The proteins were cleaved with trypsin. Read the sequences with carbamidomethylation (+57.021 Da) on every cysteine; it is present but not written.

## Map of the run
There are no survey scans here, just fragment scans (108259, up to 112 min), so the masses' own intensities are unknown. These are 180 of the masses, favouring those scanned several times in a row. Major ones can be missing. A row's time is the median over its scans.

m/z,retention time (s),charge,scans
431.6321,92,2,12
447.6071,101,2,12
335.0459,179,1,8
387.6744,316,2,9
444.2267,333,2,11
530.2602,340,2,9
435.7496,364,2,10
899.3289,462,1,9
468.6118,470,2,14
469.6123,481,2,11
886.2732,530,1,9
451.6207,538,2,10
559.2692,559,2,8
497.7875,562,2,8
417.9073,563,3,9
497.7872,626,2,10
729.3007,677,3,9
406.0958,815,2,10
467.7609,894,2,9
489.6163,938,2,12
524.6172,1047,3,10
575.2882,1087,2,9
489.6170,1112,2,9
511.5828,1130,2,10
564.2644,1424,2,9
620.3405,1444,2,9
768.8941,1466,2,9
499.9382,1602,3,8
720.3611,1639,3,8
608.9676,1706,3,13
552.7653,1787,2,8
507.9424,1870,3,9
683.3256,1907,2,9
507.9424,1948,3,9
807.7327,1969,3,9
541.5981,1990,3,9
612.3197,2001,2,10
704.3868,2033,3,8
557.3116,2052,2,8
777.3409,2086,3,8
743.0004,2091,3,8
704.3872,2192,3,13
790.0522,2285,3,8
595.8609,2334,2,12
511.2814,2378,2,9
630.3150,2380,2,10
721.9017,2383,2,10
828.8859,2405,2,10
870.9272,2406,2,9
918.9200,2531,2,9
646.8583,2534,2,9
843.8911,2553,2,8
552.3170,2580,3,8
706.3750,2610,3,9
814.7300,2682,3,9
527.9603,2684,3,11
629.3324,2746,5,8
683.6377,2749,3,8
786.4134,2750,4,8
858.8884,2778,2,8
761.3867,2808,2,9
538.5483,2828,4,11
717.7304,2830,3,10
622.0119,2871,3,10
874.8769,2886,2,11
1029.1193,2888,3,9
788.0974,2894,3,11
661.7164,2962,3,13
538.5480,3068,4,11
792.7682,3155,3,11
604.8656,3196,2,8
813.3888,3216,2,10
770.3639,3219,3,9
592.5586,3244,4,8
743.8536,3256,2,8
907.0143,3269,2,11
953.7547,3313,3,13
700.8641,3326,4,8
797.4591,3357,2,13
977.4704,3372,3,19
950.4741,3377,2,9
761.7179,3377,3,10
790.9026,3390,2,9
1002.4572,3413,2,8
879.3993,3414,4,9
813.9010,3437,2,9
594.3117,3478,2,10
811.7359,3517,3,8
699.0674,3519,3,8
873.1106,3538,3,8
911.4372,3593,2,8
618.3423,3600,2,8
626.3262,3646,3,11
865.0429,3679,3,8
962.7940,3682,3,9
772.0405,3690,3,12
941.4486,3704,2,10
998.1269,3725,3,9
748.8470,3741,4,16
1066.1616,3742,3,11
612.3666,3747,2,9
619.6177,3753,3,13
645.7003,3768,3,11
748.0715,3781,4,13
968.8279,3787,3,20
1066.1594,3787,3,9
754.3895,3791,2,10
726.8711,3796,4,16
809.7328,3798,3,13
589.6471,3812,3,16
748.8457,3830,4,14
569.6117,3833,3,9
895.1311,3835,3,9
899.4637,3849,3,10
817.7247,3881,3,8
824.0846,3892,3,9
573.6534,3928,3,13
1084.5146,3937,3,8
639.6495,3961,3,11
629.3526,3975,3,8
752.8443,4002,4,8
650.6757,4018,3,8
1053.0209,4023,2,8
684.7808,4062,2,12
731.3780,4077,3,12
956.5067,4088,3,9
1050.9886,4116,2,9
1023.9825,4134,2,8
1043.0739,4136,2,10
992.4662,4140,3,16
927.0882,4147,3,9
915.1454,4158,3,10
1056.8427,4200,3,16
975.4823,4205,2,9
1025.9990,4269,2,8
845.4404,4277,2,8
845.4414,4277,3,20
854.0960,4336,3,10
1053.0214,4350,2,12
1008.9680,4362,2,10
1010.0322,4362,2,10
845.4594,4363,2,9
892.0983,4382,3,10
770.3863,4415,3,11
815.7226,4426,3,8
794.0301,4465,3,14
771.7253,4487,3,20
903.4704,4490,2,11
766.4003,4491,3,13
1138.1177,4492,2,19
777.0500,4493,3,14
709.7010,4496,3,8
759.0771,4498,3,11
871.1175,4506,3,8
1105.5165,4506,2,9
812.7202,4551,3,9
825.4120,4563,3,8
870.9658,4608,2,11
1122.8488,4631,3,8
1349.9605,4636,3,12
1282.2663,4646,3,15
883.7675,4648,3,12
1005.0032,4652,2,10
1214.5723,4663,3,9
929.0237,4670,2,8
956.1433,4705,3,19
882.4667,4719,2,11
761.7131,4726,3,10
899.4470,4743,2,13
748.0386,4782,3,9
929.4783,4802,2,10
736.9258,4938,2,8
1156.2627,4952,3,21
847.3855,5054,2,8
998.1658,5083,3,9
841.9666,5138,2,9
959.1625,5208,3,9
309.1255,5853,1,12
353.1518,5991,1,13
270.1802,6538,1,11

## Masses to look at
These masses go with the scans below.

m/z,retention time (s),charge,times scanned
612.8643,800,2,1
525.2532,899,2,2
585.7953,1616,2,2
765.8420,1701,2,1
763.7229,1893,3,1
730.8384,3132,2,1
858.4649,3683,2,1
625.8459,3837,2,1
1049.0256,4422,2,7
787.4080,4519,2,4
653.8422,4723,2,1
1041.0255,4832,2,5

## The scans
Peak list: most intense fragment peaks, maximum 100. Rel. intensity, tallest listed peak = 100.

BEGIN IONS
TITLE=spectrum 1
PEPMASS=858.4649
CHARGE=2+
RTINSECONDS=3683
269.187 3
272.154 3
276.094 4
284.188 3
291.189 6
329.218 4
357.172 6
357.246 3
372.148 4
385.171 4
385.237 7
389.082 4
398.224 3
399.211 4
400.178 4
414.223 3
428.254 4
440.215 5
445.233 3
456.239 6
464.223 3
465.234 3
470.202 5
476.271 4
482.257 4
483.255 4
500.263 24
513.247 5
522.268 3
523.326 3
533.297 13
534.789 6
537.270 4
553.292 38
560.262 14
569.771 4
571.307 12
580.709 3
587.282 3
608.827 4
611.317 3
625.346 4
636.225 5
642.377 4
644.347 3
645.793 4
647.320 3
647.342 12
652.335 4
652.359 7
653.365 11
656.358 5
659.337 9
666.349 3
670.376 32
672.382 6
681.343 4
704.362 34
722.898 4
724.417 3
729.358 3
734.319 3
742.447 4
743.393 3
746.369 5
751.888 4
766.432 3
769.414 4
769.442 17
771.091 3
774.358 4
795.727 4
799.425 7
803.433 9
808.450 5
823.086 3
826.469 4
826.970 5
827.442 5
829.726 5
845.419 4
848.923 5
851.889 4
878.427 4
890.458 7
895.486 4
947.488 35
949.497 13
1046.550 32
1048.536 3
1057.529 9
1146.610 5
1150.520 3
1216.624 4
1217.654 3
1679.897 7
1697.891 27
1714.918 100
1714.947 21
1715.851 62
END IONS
ID: TIGLDAVVGSVGNGSTLR, 0.99
Annotation:
553.292  b6-H2O+
947.488  y10+
704.362  y7+
1046.550  y11+
670.376  b7+
500.263  b5+
769.442  b8+
533.297  y5+
647.342  y6+
571.307  b6+
803.433  y8+
890.458  y9+
385.237  b4+
652.359  b7-H2O+
799.425  y17-NH3++
357.172  int(GLDA)
808.450  b9-H2O+
608.827  y13++
642.377  a7+
826.469  b9+
722.898  y15++
895.486  b10-H2O+
476.271  y4+
482.257  b5-H2O+
465.234  y10-H2O++
666.349  y14++
272.154  b3+
357.246  a4+

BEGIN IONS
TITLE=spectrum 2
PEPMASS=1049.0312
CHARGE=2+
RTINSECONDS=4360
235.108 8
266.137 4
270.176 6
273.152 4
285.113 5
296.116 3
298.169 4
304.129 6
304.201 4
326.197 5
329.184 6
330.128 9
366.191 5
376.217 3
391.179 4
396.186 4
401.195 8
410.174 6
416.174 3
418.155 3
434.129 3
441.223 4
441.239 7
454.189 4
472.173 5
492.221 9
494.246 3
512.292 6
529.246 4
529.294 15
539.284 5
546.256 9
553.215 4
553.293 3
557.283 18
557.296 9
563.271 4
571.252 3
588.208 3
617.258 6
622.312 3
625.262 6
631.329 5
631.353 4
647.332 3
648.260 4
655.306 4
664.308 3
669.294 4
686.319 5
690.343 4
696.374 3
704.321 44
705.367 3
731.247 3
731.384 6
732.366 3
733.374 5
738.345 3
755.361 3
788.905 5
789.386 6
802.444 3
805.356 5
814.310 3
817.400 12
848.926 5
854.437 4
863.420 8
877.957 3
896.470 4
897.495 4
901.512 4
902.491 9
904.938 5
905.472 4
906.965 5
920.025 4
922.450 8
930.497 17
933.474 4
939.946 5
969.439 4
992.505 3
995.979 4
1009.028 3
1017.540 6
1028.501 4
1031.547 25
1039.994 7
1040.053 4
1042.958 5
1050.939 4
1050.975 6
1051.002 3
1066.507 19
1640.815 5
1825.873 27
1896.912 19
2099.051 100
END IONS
ID: SLAEGVM[+15.9949]LLTPFSATATDEK, 0.90
Annotation:
704.321  b7+
1825.873  y17+
1031.547  b10+
1066.507  y10+
1896.912  y18+
930.497  b9+
529.294  a6+
817.400  b8+
557.296  b6+
492.221  y4+
902.491  a9+
401.195  b4+
1039.994  p-H2O++
304.129  int(GVM[+15.9949])
686.319  b7-H2O+
805.356  y8-NH3+
848.926  y16++
904.938  y17-NH3++
539.284  b6-H2O+
939.946  y18-H2O++
391.179  y3+
969.439  y9+
563.271  y5+
664.308  y6+

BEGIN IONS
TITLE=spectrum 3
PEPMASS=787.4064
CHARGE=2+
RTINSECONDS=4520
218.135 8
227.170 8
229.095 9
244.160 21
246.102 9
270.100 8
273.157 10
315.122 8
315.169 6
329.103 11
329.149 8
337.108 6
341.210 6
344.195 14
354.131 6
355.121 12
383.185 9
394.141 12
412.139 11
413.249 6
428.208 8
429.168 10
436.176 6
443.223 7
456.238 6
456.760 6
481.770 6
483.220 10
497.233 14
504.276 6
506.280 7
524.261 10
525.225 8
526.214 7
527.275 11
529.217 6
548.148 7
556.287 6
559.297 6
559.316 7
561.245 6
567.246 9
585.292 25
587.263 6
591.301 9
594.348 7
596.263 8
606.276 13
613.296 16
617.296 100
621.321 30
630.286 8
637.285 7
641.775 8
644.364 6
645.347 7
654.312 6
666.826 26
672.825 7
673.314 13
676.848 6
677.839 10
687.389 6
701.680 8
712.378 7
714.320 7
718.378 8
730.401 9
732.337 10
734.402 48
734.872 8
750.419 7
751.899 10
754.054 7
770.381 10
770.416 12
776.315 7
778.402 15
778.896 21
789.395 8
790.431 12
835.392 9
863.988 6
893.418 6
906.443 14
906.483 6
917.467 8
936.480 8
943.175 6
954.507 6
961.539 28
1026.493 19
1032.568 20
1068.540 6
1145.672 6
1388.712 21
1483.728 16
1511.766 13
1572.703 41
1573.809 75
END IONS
ID: ANEGGLANILDYVPK, 0.99
Annotation:
734.402  y6+
621.321  y5+
961.539  y8+
778.896  p-NH3++
1032.568  y9+
613.296  b7+
778.402  p-H2O++
355.121  b4-NH3+
412.139  b5-NH3+
429.168  b5+
751.899  y14++
936.480  b10-NH3+
596.263  b7-NH3+
525.225  b6-NH3+
1068.540  b11+
1145.672  y10+

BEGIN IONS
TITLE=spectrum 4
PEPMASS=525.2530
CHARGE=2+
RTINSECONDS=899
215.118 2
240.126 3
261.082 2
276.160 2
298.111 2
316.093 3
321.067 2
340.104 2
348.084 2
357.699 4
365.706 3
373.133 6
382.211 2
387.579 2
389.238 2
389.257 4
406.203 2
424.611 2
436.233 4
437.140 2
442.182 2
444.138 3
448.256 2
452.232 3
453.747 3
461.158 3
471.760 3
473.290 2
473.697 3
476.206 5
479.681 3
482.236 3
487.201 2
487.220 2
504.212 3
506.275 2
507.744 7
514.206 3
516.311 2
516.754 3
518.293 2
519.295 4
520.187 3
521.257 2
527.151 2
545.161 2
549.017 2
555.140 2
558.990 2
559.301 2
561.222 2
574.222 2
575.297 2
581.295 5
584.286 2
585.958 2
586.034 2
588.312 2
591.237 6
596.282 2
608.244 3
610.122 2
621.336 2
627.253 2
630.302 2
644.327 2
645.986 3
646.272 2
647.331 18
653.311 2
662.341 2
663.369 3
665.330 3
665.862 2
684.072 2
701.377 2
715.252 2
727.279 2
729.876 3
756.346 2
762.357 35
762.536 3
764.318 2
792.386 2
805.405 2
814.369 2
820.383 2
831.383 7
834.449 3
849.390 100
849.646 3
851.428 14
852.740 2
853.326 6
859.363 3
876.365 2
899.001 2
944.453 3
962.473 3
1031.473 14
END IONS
ID: SLSDEELTR, 0.99
Annotation:
849.390  y7+
762.357  y6+
647.331  y5+
831.383  y7-H2O+
962.473  y8+
514.206  b5-H2O+
487.201  int(DEEL)
518.293  y4+
630.302  y5-NH3+

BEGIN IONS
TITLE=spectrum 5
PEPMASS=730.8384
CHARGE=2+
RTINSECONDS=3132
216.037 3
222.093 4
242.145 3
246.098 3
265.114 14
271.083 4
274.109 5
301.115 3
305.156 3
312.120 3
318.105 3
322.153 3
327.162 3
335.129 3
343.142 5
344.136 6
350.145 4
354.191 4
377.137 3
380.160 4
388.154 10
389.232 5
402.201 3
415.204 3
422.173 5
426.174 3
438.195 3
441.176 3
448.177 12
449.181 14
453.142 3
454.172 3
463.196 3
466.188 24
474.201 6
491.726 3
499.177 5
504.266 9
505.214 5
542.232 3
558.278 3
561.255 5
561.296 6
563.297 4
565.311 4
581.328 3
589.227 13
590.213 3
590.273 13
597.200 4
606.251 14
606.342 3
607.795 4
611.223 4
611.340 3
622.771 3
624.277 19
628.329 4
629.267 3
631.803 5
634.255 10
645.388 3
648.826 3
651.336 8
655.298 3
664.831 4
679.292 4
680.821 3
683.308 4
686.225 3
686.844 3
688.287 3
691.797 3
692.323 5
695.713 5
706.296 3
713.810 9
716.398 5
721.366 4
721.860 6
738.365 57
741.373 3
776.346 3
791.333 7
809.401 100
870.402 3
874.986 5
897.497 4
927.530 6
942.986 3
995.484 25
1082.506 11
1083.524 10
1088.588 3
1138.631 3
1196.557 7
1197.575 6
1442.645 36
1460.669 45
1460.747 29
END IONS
ID: YTNSWASFDLEK, 0.99
Annotation:
809.401  y7+
738.365  y6+
1460.669  p+
995.484  y8+
466.188  b4+
265.114  b2+
590.273  y10-NH3++
448.177  b4-H2O+
1082.506  y9+
634.255  b5-H2O+
504.266  y4+
651.336  y5+
1196.557  y10+
438.195  a4+

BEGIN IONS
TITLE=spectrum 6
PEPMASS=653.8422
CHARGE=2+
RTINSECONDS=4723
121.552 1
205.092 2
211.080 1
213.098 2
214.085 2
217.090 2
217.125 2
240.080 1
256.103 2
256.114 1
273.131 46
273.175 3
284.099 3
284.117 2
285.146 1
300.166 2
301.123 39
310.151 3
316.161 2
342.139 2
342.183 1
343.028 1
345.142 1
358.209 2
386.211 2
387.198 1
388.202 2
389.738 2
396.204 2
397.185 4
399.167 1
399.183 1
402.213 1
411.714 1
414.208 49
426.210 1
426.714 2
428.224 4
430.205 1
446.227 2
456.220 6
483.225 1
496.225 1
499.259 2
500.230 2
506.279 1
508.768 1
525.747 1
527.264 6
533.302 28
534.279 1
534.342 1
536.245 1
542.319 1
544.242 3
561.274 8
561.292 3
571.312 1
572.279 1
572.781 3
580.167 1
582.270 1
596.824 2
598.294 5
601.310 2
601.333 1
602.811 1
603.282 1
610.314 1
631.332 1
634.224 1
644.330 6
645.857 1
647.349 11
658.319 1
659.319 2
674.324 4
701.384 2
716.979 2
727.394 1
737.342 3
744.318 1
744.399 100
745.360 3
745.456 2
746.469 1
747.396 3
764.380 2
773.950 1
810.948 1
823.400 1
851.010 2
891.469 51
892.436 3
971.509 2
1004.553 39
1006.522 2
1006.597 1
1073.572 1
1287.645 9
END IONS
ID: no confident match

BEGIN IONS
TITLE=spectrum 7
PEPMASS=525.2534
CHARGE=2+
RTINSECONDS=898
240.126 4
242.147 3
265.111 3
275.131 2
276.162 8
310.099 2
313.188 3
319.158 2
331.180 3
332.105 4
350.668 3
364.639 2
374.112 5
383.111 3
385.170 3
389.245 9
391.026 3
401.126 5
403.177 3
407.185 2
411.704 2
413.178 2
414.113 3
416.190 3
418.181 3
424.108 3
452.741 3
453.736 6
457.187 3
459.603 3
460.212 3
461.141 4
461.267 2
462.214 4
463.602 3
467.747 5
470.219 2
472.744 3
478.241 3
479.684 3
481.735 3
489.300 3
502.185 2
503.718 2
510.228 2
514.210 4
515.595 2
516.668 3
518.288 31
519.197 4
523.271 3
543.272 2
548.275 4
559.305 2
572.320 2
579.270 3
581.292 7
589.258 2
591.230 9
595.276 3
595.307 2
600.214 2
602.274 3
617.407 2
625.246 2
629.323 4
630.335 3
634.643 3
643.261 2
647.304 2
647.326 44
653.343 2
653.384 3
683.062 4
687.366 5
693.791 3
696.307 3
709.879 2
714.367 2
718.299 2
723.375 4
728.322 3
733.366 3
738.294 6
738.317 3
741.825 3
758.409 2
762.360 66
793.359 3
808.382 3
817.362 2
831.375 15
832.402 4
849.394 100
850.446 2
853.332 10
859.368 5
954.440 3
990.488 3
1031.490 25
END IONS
Same precursor as scan 4 and at about the same time. Recurring here: scan 4's y4+, y5+, y6+ and y7+.
ID: SLSDEELTR, 0.99
Annotation:
849.394  y7+
762.360  y6+
647.326  y5+
518.288  y4+
831.375  y7-H2O+
389.245  y3+
276.162  y2+
374.112  int(DEE)
332.105  int(SDE)
514.210  b5-H2O+
629.323  y5-H2O+
481.735  y8++
416.190  y7-H2O++
385.170  b4-H2O+
403.177  b4+

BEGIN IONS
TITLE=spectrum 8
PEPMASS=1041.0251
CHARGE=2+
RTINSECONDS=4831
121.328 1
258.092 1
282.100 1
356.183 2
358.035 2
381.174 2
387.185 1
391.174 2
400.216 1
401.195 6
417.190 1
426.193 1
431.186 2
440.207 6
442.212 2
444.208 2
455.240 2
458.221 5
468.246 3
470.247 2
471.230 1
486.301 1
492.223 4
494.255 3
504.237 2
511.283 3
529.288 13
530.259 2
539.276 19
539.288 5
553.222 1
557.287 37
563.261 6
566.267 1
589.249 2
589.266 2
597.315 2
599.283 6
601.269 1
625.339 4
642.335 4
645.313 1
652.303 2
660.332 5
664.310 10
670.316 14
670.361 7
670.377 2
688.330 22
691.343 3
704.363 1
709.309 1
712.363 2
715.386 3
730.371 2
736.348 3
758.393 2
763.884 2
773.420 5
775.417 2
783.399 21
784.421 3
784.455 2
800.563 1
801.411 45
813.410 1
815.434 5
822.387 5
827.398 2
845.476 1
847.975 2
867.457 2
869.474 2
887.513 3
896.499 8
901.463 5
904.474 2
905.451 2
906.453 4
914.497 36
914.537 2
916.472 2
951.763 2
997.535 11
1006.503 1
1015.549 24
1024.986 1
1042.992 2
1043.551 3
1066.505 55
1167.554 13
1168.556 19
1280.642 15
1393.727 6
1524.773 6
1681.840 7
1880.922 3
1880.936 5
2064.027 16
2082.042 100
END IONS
Relative to scan 2, the neutral mass is about 16.01 Da lighter. Recurring here: that scan's b4+, b6+, y4+, y5+, y6+ and y10+. Shifted by that mass: scan 2's b9+ to 914.497, b10+ to 1015.549, y18+ to 1880.936.
ID: SLAEGVMLLTPFSATATDEK, 0.99
Annotation:
1066.505  y10+
801.411  b8+
557.287  b6+
914.497  b9+
1015.549  b10+
688.330  b7+
783.399  b8-H2O+
1280.642  y12+
670.316  b7-H2O+
1167.554  y11+
997.535  b10-H2O+
664.310  y6+
896.499  b9-H2O+
1524.773  y14+
563.261  y5+
401.195  b4+
1393.727  y13+
440.207  b5-H2O+
1880.936  y18+
539.288  b6-H2O+
660.332  a7+
773.420  a8+
458.221  b5+
822.387  y8+
492.223  y4+
905.451  y17++

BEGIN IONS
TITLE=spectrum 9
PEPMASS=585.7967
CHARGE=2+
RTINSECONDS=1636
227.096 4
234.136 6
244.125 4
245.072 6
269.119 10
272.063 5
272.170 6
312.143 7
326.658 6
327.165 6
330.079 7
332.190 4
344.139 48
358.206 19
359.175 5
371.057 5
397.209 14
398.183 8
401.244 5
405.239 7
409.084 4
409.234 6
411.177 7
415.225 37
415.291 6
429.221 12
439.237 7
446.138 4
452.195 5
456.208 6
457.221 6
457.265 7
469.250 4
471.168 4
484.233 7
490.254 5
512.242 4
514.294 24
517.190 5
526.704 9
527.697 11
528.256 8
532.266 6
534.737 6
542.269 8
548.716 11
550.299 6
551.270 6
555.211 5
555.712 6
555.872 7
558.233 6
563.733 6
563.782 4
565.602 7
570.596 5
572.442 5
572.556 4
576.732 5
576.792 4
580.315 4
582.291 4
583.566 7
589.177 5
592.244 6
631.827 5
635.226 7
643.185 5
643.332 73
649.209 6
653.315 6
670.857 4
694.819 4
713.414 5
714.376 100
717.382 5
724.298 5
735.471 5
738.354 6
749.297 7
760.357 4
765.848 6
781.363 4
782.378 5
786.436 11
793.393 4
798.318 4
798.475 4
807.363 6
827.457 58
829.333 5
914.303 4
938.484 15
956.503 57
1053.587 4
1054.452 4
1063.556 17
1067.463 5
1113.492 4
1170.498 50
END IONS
ID: DVELAEVGPNK, 0.99
Annotation:
714.376  y7+
643.332  y6+
827.457  y8+
956.503  y9+
344.139  b3+
415.225  y4+
514.294  y5+
358.206  y3+
938.484  y9-H2O+
528.256  b5+
457.221  b4+
738.354  b7-H2O+
576.792  p-H2O++
244.125  y2-NH3+

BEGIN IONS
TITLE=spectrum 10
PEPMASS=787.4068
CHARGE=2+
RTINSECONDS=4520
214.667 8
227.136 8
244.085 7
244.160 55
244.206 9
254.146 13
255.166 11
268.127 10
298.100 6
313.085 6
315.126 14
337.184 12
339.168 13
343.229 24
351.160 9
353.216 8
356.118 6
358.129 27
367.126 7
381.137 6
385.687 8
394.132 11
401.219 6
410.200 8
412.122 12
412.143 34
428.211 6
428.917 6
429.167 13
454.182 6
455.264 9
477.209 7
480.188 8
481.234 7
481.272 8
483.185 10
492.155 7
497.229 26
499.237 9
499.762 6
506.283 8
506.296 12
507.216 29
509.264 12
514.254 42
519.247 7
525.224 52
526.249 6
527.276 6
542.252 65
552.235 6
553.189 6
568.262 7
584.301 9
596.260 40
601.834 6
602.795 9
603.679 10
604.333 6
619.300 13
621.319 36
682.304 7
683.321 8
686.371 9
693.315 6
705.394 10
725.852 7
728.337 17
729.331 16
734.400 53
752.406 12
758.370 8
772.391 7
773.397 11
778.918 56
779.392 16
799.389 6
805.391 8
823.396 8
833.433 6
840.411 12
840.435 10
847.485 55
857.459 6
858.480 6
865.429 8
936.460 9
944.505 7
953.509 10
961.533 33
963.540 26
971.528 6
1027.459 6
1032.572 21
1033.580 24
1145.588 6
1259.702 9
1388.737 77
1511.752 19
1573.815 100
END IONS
The same precursor as scan 3 and at about the same time. Recurring here: scan 3's b5+, y5+, y6+, y8+ and y9+.
ID: ANEGGLANILDYVPK, 0.99
Annotation:
1573.815  p+
1388.737  y13+
542.252  b6+
244.160  y2+
847.485  y7+
734.400  y6+
525.224  b6-NH3+
514.254  a6+
596.260  b7-NH3+
621.319  y5+
412.143  b5-NH3+
961.533  y8+
343.229  y3+
1033.580  y9+ isotope
1032.572  y9+
315.126  b3+
429.167  b5+
840.411  b9+
506.296  y4+
953.509  b10+
1259.702  y12+
686.371  y13-NH3++
936.460  b10-NH3+
823.396  b9-NH3+
227.136  y2-NH3+
481.272  y8++
944.505  y8-NH3+
601.834  y11++
298.100  b3-NH3+

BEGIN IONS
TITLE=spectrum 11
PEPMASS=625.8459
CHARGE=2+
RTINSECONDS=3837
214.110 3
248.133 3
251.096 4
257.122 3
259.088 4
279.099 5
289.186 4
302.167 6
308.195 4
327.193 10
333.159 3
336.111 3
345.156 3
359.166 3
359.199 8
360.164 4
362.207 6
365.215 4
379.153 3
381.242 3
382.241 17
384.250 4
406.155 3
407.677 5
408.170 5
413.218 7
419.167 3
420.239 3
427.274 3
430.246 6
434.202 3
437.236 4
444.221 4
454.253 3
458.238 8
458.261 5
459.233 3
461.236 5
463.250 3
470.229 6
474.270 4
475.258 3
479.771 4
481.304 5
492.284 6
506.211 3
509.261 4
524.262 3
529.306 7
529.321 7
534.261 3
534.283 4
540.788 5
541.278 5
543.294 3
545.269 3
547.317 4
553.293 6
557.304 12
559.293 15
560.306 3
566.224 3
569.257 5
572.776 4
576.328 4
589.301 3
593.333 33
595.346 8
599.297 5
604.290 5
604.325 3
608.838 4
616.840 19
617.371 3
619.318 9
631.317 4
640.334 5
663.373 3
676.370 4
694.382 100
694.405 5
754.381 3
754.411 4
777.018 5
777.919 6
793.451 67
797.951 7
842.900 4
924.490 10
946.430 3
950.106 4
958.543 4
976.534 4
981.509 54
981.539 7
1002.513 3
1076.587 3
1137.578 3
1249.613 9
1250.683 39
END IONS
ID: LGVGMVTTFIGR, 0.99
Annotation:
694.382  y6+
793.451  y7+
981.509  y9+
1250.683  p+
593.333  y5+
616.840  p-H2O++
557.304  b6+
327.193  b4+
924.490  y8+
458.238  b5+
430.246  a5+
302.167  int(VTT)
492.284  y4+
640.334  b7-H2O+
540.788  y10++
676.370  y6-H2O+
560.306  y11-H2O++
463.250  int(TTFI)
475.258  y4-NH3+
345.156  int(GVGM)
1076.587  b11+
1137.578  y11+

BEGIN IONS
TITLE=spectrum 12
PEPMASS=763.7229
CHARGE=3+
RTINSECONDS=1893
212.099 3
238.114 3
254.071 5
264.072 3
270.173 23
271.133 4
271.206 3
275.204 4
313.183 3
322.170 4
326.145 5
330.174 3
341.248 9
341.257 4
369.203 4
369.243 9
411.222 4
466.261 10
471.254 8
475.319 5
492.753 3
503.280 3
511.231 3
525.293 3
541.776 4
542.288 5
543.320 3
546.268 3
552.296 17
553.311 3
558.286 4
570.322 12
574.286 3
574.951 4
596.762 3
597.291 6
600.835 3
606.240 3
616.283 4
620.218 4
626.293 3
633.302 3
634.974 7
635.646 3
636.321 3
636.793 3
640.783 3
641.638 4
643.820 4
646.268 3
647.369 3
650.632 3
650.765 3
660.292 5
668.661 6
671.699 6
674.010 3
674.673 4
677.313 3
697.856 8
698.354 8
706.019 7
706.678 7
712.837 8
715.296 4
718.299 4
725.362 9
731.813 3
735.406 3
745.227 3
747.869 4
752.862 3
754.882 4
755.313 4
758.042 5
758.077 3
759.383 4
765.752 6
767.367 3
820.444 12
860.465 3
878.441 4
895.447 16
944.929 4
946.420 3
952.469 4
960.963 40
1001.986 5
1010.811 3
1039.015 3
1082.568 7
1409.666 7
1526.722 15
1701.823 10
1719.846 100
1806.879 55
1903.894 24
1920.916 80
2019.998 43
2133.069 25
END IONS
ID: none found

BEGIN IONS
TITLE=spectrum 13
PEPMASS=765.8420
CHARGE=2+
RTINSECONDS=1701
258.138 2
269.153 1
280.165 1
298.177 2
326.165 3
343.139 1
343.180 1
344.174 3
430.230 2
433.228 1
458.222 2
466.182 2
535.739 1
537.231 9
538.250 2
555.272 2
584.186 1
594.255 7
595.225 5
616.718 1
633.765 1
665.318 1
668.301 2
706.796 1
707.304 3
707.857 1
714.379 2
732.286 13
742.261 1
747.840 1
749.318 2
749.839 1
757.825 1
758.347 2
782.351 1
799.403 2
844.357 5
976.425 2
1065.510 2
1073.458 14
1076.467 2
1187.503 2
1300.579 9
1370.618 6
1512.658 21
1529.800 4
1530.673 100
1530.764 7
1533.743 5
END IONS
ID: ETINPMIHEMCR, 0.99
Annotation:
1530.673  p+
1073.458  y8+
732.286  y5+
537.231  y8++
1300.579  y10+
594.255  y9++
595.225  y4+
344.174  b3+
326.165  b3-H2O+
458.222  b4+
466.182  y3+
538.250  b5-NH3+
1187.503  y9+
555.272  b5+
668.301  b6-H2O+
799.403  b7+
976.425  y7+
1065.510  b9+
343.139  int(NPM)

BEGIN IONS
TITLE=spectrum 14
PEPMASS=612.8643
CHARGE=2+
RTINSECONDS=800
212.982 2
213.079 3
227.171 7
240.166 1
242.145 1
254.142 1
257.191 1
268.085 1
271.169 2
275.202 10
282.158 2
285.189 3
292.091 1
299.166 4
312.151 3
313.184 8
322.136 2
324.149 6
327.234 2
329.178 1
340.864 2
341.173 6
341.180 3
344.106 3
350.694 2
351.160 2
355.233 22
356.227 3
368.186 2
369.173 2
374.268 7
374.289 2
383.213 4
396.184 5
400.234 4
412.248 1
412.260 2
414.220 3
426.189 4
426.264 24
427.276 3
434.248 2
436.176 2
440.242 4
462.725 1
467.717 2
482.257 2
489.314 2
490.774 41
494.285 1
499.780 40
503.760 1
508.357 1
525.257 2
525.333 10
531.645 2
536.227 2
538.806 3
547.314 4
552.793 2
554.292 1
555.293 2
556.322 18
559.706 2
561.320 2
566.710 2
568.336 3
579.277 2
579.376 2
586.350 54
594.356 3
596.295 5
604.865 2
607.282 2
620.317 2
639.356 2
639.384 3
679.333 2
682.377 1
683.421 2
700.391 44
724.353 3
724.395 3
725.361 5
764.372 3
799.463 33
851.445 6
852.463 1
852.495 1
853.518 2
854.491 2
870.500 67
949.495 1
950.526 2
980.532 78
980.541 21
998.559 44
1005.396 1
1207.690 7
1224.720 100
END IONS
ID: LIQAVNPDVKK, 0.99
Annotation:
1224.720  p+
870.500  y8+
586.350  y5+
998.559  y9+
700.391  y6+
490.774  y9-H2O++
499.780  y9++
799.463  y7+
426.264  b4+
355.233  b3+
980.541  y9-H2O+
556.322  y10++
525.333  b5+
275.202  y2+
313.184  int(IQA)
227.171  b2+
374.268  y3+
851.445  b8+
547.314  y10-H2O++
400.234  y7++
312.151  int(PDV)
639.384  b6+
568.336  y5-H2O+
350.694  y6++
327.234  a3+
950.526  b9+
682.377  y6-H2O+
852.495  y8-H2O+

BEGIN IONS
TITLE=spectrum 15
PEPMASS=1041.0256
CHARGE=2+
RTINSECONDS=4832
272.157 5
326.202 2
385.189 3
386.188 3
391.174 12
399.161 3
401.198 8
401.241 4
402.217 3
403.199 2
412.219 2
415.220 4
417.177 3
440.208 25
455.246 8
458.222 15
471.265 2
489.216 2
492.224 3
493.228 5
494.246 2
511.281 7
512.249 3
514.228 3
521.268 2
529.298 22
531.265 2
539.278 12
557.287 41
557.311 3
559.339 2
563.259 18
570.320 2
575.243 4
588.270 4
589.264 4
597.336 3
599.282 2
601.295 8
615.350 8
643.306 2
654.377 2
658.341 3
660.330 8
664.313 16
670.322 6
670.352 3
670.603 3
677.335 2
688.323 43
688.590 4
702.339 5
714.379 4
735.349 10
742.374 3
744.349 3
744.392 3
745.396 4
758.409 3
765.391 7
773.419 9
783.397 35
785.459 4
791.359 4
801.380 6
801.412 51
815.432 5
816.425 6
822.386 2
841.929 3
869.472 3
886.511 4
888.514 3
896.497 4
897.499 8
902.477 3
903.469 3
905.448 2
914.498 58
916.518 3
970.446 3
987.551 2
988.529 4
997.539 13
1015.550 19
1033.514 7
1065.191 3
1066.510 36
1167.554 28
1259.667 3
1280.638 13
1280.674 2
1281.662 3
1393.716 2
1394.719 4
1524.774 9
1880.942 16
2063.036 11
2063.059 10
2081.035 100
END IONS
The same precursor as scan 8 and at about the same time. The peaks in common include scan 8's y8+, y10+, y11+, y12+, y13+, y14+, y17++ and y18+.
ID: SLAEGVMLLTPFSATATDEK, 0.99
Annotation:
2081.035  p+
914.498  b9+
801.412  b8+
688.323  b7+
557.287  b6+
1066.510  y10+
783.397  b8-H2O+
1167.554  y11+
440.208  b5-H2O+
529.298  a6+
1015.550  b10+
563.259  y5+
664.313  y6+
1880.942  y18+
458.222  b5+
1280.638  y12+
997.539  b10-H2O+
539.278  b6-H2O+
735.349  y7+
773.419  a8+
1524.774  y14+
401.198  b4+
670.322  b7-H2O+
272.157  b3+
896.497  b9-H2O+
1394.719  y13+ isotope
417.177  int(EGVM)
1259.667  b12+
492.224  y4+
403.199  int(PFSA)
987.551  a10+
1393.716  y13+
822.386  y8+
905.448  y17++

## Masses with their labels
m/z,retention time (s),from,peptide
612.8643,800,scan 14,LIQAVNPDVKK
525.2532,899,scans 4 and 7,SLSDEELTR
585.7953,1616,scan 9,DVELAEVGPNK
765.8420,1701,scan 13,ETINPMIHEMCR
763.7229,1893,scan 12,unknown
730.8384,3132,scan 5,YTNSWASFDLEK
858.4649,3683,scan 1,TIGLDAVVGSVGNGSTLR
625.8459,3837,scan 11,LGVGMVTTFIGR
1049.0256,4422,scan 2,SLAEGVM[+15.9949]LLTPFSATATDEK
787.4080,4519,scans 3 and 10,ANEGGLANILDYVPK
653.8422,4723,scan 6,unknown
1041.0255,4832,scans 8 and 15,SLAEGVMLLTPFSATATDEK